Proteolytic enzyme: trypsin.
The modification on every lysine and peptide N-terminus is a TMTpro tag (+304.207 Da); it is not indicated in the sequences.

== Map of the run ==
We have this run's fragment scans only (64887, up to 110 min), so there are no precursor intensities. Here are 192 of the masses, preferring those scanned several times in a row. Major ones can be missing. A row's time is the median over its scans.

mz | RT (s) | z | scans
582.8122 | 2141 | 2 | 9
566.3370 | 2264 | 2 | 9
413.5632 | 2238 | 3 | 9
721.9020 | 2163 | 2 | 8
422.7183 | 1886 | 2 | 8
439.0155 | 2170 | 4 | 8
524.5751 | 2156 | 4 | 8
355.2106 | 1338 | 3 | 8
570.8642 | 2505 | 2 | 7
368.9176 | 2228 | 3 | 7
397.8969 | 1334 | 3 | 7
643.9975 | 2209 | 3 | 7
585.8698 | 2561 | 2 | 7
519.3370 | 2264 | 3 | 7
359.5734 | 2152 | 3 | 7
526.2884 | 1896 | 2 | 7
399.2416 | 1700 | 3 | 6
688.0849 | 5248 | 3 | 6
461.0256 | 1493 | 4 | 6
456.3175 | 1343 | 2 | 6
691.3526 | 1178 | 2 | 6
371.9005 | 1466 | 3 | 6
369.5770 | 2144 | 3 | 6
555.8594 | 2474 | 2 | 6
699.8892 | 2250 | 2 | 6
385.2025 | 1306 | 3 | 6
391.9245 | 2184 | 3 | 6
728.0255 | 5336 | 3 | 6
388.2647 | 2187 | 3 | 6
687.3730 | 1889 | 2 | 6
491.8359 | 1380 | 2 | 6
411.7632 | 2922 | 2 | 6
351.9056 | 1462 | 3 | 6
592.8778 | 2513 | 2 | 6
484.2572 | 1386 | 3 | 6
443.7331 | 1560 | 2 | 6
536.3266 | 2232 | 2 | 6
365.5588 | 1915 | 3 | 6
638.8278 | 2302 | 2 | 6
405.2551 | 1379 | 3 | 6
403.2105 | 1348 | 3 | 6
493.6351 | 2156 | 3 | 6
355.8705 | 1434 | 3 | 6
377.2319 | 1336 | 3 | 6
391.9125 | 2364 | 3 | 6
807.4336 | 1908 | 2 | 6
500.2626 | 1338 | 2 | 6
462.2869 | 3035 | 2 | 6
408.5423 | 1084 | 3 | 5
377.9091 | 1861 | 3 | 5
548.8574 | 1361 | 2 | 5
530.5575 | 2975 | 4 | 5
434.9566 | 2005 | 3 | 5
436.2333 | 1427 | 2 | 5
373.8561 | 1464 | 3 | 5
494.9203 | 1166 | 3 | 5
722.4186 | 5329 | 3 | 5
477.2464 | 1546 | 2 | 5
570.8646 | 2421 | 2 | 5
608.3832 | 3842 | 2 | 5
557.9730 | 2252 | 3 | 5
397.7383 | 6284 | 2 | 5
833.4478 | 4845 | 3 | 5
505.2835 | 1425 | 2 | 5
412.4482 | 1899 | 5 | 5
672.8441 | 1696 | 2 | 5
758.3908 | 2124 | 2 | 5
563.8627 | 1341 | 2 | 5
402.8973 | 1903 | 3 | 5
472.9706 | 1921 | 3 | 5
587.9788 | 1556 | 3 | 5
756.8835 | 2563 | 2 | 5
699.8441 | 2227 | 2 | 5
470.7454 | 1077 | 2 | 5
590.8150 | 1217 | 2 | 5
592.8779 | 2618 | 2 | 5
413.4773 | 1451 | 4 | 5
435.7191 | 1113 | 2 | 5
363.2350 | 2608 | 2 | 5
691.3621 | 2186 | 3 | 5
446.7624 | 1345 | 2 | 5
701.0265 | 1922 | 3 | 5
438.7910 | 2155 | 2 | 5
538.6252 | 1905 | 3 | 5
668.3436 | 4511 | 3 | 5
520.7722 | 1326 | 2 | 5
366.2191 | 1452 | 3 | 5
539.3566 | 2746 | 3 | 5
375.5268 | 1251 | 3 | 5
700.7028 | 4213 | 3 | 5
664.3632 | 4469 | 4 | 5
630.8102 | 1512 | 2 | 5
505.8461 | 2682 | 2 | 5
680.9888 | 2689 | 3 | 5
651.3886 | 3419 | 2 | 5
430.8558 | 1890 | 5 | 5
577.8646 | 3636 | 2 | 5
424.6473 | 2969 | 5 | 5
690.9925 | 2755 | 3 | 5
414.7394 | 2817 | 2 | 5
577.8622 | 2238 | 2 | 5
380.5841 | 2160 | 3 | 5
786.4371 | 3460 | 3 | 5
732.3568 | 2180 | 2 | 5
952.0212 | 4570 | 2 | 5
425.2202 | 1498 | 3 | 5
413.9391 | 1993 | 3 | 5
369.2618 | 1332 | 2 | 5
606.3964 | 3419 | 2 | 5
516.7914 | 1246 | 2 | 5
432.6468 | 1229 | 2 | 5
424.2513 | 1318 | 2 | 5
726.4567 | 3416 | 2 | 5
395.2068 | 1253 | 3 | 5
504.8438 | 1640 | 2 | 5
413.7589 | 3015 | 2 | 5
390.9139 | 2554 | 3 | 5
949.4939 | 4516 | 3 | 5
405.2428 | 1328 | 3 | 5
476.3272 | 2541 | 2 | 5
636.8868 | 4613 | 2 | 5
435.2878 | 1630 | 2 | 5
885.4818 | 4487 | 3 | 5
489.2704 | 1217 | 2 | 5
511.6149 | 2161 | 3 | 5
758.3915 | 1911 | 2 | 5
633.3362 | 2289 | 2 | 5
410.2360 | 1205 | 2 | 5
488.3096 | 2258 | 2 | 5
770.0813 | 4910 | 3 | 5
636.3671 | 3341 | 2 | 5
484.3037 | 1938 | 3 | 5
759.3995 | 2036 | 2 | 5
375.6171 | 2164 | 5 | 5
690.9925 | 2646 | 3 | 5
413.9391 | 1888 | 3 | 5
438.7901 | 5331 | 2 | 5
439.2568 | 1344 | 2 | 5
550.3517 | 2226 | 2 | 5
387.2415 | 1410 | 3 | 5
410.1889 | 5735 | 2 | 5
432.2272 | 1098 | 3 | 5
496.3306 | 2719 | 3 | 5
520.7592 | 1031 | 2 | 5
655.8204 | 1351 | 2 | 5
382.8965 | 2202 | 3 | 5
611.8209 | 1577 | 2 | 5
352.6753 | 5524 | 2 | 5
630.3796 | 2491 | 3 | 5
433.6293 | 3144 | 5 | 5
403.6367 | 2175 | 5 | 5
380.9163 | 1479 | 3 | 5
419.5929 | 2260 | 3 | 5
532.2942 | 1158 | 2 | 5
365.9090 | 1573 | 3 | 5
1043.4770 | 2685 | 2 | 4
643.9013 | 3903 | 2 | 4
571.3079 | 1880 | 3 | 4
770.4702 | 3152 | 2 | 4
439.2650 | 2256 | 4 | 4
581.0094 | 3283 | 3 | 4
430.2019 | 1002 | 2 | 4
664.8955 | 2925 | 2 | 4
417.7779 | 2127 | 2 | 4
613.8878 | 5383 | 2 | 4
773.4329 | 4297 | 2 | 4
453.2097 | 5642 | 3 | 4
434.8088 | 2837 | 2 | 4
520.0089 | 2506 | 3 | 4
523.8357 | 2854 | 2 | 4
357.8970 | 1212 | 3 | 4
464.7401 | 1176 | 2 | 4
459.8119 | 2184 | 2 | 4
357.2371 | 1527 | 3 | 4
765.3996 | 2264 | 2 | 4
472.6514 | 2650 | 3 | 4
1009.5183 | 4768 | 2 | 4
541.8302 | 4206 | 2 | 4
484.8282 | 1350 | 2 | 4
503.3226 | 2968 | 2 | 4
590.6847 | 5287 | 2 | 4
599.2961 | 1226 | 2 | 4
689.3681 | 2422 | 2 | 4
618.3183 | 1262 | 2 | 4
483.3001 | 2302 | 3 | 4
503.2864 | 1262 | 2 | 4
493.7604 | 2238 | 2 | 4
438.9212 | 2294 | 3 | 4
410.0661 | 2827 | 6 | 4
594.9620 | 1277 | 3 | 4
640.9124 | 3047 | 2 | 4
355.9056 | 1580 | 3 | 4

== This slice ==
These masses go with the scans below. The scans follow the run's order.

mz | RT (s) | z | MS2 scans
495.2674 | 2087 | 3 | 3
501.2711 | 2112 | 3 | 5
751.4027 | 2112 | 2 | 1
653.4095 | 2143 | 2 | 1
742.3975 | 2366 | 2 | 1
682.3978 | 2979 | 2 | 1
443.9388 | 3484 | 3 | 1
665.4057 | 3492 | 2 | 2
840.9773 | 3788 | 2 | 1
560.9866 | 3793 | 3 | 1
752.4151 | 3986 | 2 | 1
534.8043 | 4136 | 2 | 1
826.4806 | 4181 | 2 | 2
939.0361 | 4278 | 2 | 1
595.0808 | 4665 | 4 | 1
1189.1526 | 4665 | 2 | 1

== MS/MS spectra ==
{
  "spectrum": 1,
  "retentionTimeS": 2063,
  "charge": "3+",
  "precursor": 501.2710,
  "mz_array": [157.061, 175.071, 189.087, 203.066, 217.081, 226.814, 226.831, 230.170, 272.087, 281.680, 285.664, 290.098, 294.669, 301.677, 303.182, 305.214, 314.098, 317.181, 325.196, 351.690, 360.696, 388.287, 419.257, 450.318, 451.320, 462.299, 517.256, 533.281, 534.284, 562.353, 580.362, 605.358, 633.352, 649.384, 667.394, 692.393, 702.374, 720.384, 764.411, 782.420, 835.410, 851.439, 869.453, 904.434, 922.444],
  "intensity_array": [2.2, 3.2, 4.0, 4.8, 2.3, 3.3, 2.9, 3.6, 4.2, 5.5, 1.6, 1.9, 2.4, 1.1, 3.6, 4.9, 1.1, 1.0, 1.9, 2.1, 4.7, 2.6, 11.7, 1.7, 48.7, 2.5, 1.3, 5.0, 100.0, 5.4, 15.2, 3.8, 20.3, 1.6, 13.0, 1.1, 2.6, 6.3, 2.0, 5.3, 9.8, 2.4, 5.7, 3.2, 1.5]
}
Interpreted peaks: 175.071 internal SD-CO, 189.087 internal SE-CO, 203.066 internal SD, 217.081 internal SE, 272.087 internal SDS-H2O, 281.680 y(2)-H2O++, 290.098 internal SDS, 305.214 cleaved tag, 325.196 y(3)-H2O++, 419.257 b(1), 451.320 y(1), 517.256 b(2)-NH3, 534.284 b(2), 562.353 y(2)-H2O, 580.362 y(2), 605.358 a(3), 633.352 b(3), 649.384 y(3)-H2O, 667.394 y(3), 692.393 a(4), 702.374 b(4)-H2O, 720.384 b(4), 764.411 y(4)-H2O, 782.420 y(4), 835.410 b(5), 851.439 y(5)-H2O, 869.453 y(5), 904.434 b(6)-H2O, 922.444 b(6)
Candidate: NDVSDSEK (prob. 99%)

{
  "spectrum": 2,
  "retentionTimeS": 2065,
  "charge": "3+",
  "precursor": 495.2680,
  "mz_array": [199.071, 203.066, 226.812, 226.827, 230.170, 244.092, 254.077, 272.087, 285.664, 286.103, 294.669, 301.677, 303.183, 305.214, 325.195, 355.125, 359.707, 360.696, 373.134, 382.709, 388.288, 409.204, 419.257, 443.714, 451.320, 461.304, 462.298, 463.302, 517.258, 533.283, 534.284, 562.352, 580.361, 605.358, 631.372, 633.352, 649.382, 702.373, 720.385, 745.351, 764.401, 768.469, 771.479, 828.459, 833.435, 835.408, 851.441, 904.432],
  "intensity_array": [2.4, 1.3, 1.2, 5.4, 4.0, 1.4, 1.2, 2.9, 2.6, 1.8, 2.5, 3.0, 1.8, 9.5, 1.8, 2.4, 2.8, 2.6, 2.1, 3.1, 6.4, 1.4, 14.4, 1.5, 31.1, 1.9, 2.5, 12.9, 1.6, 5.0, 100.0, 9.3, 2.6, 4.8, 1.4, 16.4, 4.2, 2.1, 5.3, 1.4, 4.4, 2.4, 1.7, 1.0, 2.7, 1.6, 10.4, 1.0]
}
Compared with scan 1, the neutral mass is about 18.01 Da lighter. Shared peaks include scan 1's b(1), b(2), b(3), b(4), b(5), y(1) and y(2). Shifted by that mass: that scan's b(6) to 904.432, y(3) to 649.382, y(5) to 851.441.
Interpreted peaks: 199.071 internal S(-h2o)E, 203.066 internal SD, 254.077 internal SDS(-h2o)-H2O, 272.087 internal SDS(-h2o), 305.214 cleaved tag, 325.195 y(3)++, 382.709 y(4)++, 419.257 b(1), 451.320 y(1), 517.258 b(2)-NH3, 534.284 b(2), 562.352 y(2)-H2O, 580.361 y(2), 605.358 a(3), 631.372 y(3)-H2O, 633.352 b(3), 649.382 y(3), 702.373 b(4)-H2O, 720.385 b(4), 833.435 y(5)-H2O, 835.408 b(5), 851.441 y(5), 904.432 b(6)
Candidate: NDVSDS(-h2o)EK (prob. 80%); or NDVSDSE(-h2o)K (prob. 10%)

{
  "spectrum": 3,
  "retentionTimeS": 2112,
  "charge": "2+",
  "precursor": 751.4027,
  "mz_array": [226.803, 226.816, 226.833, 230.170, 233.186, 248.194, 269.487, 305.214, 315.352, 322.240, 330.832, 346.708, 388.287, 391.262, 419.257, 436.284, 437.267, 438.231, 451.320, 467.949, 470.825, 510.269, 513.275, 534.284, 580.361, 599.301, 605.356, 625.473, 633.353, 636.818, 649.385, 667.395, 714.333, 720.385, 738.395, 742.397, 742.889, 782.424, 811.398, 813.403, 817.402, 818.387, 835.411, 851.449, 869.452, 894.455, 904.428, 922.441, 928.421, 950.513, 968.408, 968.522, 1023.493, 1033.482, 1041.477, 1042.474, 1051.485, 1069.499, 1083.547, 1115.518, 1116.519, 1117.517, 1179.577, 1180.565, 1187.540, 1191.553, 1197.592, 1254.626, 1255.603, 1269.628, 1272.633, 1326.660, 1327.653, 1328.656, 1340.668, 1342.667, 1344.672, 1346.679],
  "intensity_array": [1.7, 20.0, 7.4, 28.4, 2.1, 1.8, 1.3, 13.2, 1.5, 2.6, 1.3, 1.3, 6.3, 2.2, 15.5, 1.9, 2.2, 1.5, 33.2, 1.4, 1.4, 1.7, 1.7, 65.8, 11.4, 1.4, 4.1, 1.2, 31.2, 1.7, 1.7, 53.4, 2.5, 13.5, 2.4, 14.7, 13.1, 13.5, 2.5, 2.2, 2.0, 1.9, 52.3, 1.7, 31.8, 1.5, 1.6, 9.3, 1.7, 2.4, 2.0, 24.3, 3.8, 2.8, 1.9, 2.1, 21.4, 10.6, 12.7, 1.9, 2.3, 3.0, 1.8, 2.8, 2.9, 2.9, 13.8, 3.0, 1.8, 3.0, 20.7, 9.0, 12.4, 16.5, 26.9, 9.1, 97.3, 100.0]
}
The same neutral mass as scan 1, at another charge. The peaks in common include scan 1's b(4), b(5), b(6), y(1), y(2), y(3), y(4) and y(5).
Interpreted peaks: 305.214 cleaved tag, 391.262 a(1), 419.257 b(1), 451.320 y(1), 534.284 b(2), 580.361 y(2), 605.356 a(3), 633.353 b(3), 649.385 y(3)-H2O, 667.395 y(3), 720.385 b(4), 742.397 parent-H2O++, 742.889 parent-NH3++, 782.424 y(4), 817.402 b(5)-H2O, 818.387 b(5)-NH3, 835.411 b(5), 851.449 y(5)-H2O, 869.452 y(5), 894.455 a(6), 904.428 b(6)-H2O, 922.441 b(6), 950.513 y(6)-H2O, 968.522 y(6), 1023.493 a(7), 1033.482 b(7)-H2O, 1051.485 b(7), 1083.547 y(7)
Candidate: NDVSDSEK (prob. 99%)

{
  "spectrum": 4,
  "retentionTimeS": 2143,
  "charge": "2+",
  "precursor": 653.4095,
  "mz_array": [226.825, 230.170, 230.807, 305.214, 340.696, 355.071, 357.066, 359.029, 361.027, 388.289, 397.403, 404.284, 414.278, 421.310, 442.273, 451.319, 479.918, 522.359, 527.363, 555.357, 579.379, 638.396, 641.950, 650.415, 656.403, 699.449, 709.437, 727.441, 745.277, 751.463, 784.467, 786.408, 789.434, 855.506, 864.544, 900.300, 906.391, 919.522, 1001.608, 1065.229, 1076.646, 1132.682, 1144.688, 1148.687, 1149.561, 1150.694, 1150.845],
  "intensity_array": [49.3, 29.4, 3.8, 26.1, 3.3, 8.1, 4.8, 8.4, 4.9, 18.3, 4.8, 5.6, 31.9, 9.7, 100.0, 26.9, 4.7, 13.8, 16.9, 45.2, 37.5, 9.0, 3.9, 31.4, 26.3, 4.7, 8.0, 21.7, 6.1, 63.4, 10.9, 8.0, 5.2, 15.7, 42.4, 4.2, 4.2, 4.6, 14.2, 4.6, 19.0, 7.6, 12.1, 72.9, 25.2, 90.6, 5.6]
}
Interpreted peaks: 305.214 cleaved tag, 414.278 a(1), 442.273 b(1), 451.319 y(1), 522.359 y(2), 527.363 a(2), 555.357 b(2), 579.379 y(3), 638.396 b(3)-H2O, 650.415 y(4), 656.403 b(3), 699.449 a(4), 709.437 b(4)-H2O, 727.441 b(4), 751.463 y(5), 784.467 b(5), 855.506 b(6), 864.544 y(6)
Candidate: HITAGAK (prob. 99%)

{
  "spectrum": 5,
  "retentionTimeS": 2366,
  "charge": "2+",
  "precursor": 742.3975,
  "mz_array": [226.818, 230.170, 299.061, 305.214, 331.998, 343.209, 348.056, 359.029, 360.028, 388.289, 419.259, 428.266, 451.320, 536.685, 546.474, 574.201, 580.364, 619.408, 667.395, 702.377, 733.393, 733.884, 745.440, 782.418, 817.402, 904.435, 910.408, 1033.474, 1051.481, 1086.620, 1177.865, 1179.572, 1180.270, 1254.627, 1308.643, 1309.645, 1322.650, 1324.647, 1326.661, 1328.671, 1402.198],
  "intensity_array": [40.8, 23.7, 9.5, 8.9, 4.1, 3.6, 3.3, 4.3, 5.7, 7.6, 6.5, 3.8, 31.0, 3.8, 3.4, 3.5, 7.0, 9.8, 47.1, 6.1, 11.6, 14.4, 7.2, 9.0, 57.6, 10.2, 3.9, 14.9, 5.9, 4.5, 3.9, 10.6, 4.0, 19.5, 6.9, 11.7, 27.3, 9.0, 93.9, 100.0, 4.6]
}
Compared with scan 3, this peptide measures about 18.01 Da lighter. The peaks in common include that scan's b(1), y(1), y(2), y(3) and y(4). Moved by the same mass: that scan's b(4) to 702.377, b(5) to 817.402, b(6) to 904.435, b(7) to 1033.474.
Interpreted peaks: 305.214 cleaved tag, 419.259 b(1), 451.320 y(1), 580.364 y(2), 667.395 y(3), 702.377 b(4), 733.393 parent-H2O++, 733.884 parent-NH3++, 782.418 y(4), 817.402 b(5), 904.435 b(6), 1033.474 b(7)
Candidate: ND(-h2o)VSDSEK (prob. 55%); or NDVS(-h2o)DSEK (prob. 30%)

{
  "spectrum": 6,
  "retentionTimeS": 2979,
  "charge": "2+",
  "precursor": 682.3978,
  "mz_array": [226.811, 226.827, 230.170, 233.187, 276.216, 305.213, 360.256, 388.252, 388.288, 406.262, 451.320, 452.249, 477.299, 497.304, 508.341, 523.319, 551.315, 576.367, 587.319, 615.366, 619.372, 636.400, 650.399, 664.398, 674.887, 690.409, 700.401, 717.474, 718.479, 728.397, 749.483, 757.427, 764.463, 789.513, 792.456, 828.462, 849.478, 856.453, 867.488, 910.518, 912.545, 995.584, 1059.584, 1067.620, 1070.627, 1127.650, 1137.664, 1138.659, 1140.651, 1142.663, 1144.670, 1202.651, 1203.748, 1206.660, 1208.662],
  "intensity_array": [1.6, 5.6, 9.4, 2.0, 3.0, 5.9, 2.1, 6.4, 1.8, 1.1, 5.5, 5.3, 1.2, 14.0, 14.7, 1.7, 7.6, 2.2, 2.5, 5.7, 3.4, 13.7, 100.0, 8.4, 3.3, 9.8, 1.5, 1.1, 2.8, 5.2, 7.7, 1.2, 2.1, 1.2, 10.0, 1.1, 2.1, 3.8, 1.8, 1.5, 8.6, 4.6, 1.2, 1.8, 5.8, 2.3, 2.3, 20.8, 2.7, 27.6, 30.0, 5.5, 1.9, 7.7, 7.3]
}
Interpreted peaks: 305.213 cleaved tag, 451.320 y(1), 452.249 b(1), 508.341 y(2), 650.399 parent-CH4SO++, 792.456 b(5)-CH4SO, 828.462 a(5), 849.478 b(6)-CH4SO, 856.453 b(5), 912.545 y(6)
Candidate: M(ox)GFLSGK (prob. 60%); or M(ox)LAGYGK (prob. 30%)

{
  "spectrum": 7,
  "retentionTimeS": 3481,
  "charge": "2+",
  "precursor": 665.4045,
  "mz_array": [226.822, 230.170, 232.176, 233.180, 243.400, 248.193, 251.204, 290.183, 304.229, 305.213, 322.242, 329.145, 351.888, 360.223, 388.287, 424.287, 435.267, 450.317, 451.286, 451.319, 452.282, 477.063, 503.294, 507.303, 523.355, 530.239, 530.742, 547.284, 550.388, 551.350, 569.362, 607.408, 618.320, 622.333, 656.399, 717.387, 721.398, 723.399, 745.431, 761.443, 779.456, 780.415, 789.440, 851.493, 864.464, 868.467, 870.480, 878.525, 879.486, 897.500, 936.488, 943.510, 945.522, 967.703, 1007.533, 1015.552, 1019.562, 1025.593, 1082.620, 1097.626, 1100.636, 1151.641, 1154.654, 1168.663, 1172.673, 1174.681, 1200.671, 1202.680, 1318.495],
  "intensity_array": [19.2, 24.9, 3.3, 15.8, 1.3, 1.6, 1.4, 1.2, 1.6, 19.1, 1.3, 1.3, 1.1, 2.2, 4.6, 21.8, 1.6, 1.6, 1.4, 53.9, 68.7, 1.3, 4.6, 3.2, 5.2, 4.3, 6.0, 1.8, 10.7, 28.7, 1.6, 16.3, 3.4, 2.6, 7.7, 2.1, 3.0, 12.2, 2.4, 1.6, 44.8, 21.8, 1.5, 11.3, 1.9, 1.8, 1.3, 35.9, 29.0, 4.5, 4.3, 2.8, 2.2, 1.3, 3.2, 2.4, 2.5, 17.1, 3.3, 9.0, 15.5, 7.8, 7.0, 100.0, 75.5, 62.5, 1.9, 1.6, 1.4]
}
Interpreted peaks: 305.213 cleaved tag, 329.145 internal VDGG, 424.287 a(1), 451.319 y(1), 452.282 b(1), 523.355 a(2), 550.388 y(2), 551.350 b(2), 607.408 y(3), 656.399 parent-H2O++, 723.399 b(4), 761.443 y(5)-H2O, 779.456 y(5), 780.415 b(5), 851.493 a(6), 878.525 y(6), 879.486 b(6)
Candidate: FVDGGVK (prob. 98%)

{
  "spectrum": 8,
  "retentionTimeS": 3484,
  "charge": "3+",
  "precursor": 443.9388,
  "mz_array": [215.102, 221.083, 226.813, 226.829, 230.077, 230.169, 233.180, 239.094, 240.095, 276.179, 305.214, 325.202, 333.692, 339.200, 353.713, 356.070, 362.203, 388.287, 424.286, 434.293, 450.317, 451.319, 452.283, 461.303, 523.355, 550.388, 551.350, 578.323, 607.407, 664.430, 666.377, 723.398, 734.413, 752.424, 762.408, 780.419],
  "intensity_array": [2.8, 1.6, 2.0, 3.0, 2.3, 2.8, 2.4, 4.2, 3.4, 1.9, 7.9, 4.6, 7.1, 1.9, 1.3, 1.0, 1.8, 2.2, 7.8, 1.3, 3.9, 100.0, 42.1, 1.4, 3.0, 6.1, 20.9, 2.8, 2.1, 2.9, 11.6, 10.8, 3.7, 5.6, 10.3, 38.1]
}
Same neutral mass as scan 7, at another charge and at about the same time. Shared peaks include that scan's b(1), b(2), b(4), b(5), y(1), y(2) and y(3).
Interpreted peaks: 215.102 internal VD, 230.077 internal DGG, 305.214 cleaved tag, 424.286 a(1), 434.293 y(1)-NH3, 451.319 y(1), 452.283 b(1), 523.355 a(2), 550.388 y(2), 551.350 b(2), 607.407 y(3), 664.430 y(4), 666.377 b(3), 723.398 b(4), 752.424 a(5), 762.408 b(5)-H2O, 780.419 b(5)
Candidate: FVDGGVK (prob. 99%)

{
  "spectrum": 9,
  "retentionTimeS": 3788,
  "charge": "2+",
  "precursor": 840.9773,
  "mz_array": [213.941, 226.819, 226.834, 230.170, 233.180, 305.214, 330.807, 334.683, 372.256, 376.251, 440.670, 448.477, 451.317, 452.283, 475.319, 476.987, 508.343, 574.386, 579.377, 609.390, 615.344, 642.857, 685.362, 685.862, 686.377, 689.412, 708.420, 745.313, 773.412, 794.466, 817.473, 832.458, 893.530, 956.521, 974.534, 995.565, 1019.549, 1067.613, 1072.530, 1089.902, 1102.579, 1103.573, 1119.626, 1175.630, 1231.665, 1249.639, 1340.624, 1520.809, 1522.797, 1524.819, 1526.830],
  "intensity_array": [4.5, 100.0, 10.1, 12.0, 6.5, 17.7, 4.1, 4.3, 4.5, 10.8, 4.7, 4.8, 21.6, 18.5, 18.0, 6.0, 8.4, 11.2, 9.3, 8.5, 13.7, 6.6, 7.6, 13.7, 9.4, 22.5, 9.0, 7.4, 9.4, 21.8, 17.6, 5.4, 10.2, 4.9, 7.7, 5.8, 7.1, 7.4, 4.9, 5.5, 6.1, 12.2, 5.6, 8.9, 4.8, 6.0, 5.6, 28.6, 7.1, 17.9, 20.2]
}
Interpreted peaks: 305.214 cleaved tag, 451.317 y(1), 452.283 b(1), 579.377 y(2), 615.344 b(2), 686.377 b(3), 708.420 y(3), 773.412 b(4), 832.458 parent-NH3++, 995.565 y(6), 1102.579 b(7)
Candidate: FYASSIEQK (prob. 99%)

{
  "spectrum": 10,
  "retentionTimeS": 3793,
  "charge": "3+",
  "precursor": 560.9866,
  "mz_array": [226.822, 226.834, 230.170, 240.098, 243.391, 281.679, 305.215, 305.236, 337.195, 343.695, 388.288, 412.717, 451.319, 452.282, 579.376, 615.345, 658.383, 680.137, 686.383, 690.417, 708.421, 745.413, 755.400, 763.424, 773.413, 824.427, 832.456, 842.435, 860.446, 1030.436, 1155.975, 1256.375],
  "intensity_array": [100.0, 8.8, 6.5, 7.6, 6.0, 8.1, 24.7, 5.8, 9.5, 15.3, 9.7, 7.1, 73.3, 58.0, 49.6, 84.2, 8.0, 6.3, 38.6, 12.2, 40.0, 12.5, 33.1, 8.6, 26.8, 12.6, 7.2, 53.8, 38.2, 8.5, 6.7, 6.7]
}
Same neutral mass as scan 9, in a different charge state and at about the same time. Shared peaks include that scan's b(1), b(2), b(3), b(4), y(1), y(2) and y(3).
Interpreted peaks: 281.679 y(2)-NH3++, 305.215 cleaved tag, 451.319 y(1), 452.282 b(1), 579.376 y(2), 615.345 b(2), 658.383 a(3), 686.383 b(3), 708.421 y(3), 755.400 b(4)-H2O, 773.413 b(4), 832.456 a(5), 842.435 b(5)-H2O, 860.446 b(5)
Candidate: FYASSIEQK (prob. 99%)

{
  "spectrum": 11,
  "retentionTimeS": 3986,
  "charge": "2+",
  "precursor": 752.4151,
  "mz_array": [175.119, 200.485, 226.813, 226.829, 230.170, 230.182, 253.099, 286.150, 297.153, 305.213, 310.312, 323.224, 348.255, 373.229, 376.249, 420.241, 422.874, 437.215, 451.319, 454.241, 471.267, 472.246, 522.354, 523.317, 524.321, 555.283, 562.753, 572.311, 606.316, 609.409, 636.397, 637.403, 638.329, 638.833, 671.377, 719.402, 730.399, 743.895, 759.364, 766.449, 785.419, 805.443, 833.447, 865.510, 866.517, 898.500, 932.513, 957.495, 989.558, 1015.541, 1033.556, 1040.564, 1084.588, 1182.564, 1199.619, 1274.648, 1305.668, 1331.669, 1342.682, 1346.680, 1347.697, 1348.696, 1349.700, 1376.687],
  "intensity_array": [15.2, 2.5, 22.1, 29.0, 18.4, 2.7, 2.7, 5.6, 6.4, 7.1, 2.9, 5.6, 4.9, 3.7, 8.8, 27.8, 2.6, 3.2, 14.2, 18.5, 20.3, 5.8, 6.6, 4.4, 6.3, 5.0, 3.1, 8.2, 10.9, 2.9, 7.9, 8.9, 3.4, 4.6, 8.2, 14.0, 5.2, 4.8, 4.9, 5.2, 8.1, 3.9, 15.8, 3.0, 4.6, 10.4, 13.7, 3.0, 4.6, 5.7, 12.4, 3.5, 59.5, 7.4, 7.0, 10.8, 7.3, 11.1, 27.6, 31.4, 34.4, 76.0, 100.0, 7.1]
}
Interpreted peaks: 175.119 y(1), 286.150 y(2)-NH3, 297.153 internal PAQ, 305.213 cleaved tag, 420.241 b(1), 454.241 y(4)-NH3, 471.267 y(4), 555.283 y(5)-NH3, 572.311 y(5), 606.316 b(2), 671.377 y(6), 719.402 b(3), 743.895 parent-NH3++, 785.419 y(7), 833.447 b(4), 898.500 y(8), 932.513 b(5), 1015.541 b(6)-H2O, 1033.556 b(6), 1084.588 y(9)
Candidate: DWLNVTPAQR (prob. 99%)

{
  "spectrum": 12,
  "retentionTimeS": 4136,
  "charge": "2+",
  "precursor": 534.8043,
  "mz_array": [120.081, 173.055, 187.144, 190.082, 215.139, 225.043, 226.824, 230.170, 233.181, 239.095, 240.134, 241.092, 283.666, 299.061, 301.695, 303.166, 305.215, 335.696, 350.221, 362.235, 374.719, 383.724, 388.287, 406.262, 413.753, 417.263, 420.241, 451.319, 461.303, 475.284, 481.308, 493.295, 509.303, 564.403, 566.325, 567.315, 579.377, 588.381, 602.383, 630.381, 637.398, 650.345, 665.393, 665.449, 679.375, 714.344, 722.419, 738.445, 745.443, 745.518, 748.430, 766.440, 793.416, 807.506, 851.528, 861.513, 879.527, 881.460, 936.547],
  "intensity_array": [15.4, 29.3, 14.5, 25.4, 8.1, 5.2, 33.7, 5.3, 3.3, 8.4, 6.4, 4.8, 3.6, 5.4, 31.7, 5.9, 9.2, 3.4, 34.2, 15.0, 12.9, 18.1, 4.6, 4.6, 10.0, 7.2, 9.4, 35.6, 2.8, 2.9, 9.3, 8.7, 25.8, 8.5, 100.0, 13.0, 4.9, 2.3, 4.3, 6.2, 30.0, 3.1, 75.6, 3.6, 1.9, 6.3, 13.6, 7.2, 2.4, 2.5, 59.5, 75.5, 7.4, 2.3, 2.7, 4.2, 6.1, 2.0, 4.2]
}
Interpreted peaks: 120.081 imm. F, 173.055 y(2)-NH3, 187.144 internal TL-CO, 190.082 y(2), 215.139 internal TL, 303.166 y(3), 305.215 cleaved tag, 362.235 b(1), 481.308 a(2), 509.303 b(2), 566.325 b(3), 637.398 a(4), 665.393 b(4), 738.445 a(5), 748.430 b(5)-H2O, 766.440 b(5), 851.528 a(6), 861.513 b(6)-H2O, 879.527 b(6), 936.547 b(7)
Candidate: GFGVTLGN (prob. 99%)

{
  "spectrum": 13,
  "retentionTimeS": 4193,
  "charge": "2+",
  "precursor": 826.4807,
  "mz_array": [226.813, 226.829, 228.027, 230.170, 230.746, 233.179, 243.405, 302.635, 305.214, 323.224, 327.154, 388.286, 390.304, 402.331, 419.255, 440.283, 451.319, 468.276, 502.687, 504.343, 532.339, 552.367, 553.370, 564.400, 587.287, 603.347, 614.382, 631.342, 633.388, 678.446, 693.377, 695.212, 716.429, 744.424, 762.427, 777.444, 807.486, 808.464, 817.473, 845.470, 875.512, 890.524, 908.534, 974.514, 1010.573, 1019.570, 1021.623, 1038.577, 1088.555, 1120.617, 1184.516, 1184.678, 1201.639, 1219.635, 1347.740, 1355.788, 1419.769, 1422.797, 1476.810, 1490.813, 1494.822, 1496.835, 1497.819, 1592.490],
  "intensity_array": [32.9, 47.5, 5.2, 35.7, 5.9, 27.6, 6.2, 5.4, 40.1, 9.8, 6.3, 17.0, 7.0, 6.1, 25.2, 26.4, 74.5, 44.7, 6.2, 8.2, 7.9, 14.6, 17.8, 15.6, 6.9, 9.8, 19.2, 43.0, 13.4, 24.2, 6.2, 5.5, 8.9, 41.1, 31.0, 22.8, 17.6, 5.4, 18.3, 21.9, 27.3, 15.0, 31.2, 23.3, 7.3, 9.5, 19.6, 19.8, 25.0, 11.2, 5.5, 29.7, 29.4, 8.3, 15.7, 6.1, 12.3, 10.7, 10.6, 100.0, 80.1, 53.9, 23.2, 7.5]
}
Interpreted peaks: 305.214 cleaved tag, 440.283 a(1), 451.319 y(1), 468.276 b(1), 564.400 y(2), 603.347 a(2), 631.342 b(2), 678.446 y(3), 716.429 a(3), 744.424 b(3), 807.486 y(4), 817.473 parent-H2O++, 845.470 b(4), 890.524 y(5)-H2O, 908.534 y(5), 974.514 b(5), 1021.623 y(6), 1088.555 b(6), 1184.678 y(7), 1201.639 b(7)
Candidate: YYLTENLK (prob. 99%)

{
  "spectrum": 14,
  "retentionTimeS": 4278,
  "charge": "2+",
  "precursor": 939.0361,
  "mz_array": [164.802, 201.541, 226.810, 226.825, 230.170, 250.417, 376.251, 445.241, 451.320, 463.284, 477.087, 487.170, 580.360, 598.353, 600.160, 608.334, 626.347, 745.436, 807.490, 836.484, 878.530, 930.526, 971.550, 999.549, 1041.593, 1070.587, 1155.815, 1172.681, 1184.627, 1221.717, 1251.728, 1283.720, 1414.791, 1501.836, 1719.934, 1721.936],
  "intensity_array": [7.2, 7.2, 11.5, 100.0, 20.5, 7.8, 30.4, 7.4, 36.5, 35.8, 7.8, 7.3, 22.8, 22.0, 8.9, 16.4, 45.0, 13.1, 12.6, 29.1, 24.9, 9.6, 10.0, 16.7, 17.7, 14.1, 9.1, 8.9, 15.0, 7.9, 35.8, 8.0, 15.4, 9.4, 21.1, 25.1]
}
Interpreted peaks: 376.251 b(1), 451.320 y(1), 463.284 b(2), 580.360 y(2), 598.353 a(3), 608.334 b(3)-H2O, 626.347 b(3), 807.490 y(4), 836.484 b(5), 878.530 y(5), 930.526 parent-NH3++, 971.550 a(6), 999.549 b(6), 1041.593 y(6), 1070.587 b(7), 1184.627 b(8), 1251.728 y(8), 1414.791 y(9), 1501.836 y(10)
Candidate: ASYPLYANLEK (prob. 99%)

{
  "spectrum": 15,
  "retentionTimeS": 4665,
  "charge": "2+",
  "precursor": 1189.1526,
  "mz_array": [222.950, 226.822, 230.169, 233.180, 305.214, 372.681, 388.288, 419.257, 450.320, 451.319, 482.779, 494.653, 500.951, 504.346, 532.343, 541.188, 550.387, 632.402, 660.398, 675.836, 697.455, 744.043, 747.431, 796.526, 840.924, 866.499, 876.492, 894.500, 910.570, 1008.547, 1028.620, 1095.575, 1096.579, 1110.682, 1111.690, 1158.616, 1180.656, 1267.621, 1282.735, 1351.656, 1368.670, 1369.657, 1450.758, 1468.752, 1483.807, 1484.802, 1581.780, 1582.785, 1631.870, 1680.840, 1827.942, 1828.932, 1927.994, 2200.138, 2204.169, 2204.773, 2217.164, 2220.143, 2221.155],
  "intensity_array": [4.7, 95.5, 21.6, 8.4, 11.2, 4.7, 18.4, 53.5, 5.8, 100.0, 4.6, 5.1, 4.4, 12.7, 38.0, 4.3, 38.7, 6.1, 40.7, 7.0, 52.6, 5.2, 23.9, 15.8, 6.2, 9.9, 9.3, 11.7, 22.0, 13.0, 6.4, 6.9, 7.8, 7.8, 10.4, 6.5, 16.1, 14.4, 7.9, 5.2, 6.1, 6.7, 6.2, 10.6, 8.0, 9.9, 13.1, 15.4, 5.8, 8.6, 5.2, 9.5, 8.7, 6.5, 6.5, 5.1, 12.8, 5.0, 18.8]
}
Interpreted peaks: 305.214 cleaved tag, 419.257 b(1), 451.319 y(1), 504.346 a(2), 532.343 b(2), 550.387 y(2), 632.402 a(3), 660.398 b(3), 697.455 y(3), 747.431 b(4), 796.526 y(4), 866.499 a(5), 876.492 b(5)-H2O, 894.500 b(5), 910.570 y(5), 1008.547 b(6), 1095.575 b(7), 1096.579 b(7) isotope, 1110.682 y(7), 1111.690 y(7) isotope, 1267.621 b(9), 1282.735 y(9), 1351.656 b(10)-NH3, 1368.670 b(10), 1483.807 y(11), 1484.802 y(11) isotope, 1581.780 b(12), 1582.785 b(12) isotope, 1680.840 b(13), 1828.932 y(14)-NH3
Candidate: NIQSFNSGDTVNVFVK (prob. 99%)

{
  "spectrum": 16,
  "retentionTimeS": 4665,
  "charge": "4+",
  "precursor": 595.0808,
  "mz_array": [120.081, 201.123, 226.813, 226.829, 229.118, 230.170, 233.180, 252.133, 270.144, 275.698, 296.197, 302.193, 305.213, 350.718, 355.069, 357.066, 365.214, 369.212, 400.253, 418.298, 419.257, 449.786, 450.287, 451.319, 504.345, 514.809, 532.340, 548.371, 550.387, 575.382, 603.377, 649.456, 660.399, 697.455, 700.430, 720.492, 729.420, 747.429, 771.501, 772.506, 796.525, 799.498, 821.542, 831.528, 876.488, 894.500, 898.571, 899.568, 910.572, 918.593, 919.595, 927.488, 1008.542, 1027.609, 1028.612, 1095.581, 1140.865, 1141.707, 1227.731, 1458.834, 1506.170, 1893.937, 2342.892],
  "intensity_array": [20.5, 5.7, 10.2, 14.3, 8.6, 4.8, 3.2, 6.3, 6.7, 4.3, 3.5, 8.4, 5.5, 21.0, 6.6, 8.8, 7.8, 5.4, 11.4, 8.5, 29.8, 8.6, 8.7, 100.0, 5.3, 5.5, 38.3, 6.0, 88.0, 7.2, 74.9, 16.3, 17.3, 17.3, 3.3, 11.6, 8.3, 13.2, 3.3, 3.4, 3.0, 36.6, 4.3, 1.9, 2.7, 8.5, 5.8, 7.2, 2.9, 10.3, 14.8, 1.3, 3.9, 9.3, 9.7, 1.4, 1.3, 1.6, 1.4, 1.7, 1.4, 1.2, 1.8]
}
The same neutral mass as scan 15, in a different charge state and at about the same time. The peaks in common include that scan's b(5), b(6), b(7), y(1), y(2), y(3), y(4) and y(5).
Interpreted peaks: 120.081 imm. F, 201.123 internal TV, 275.698 y(2)++, 305.213 cleaved tag, 419.257 b(1), 451.319 y(1), 504.345 a(2), 532.340 b(2), 550.387 y(2), 660.399 b(3), 697.455 y(3), 729.420 b(4)-H2O, 747.429 b(4), 796.525 y(4), 876.488 b(5)-H2O, 894.500 b(5), 910.572 y(5), 1008.542 b(6), 1095.581 b(7)
Candidate: NIQSFNSGDTVNVFVK (prob. 99%)
Looks chimeric with: INAPVVEISTQPTAVVK, 4+, precursor 594.36. Ions: 603.377 b(3), 649.456 y(3), 700.430 b(4), 720.492 y(4), 799.498 b(5), 821.542 y(5), 898.571 b(6), 918.593 y(6), 1027.609 b(7), 1227.731 b(9)

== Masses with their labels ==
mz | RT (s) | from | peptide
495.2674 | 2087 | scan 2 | NDVSDS(-h2o)EK (site uncertain)
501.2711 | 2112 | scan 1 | NDVSDSEK
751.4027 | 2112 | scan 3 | NDVSDSEK
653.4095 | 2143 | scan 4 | HITAGAK
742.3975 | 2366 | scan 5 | ND(-h2o)VSDSEK (site uncertain)
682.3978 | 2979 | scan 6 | M(ox)GFLSGK (uncertain)
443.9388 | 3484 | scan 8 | FVDGGVK
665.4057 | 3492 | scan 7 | FVDGGVK
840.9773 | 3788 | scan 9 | FYASSIEQK
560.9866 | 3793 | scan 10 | FYASSIEQK
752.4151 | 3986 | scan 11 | DWLNVTPAQR
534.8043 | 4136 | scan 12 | GFGVTLGN
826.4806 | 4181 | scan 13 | YYLTENLK
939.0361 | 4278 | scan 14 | ASYPLYANLEK
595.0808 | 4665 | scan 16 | NIQSFNSGDTVNVFVK
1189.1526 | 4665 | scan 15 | NIQSFNSGDTVNVFVK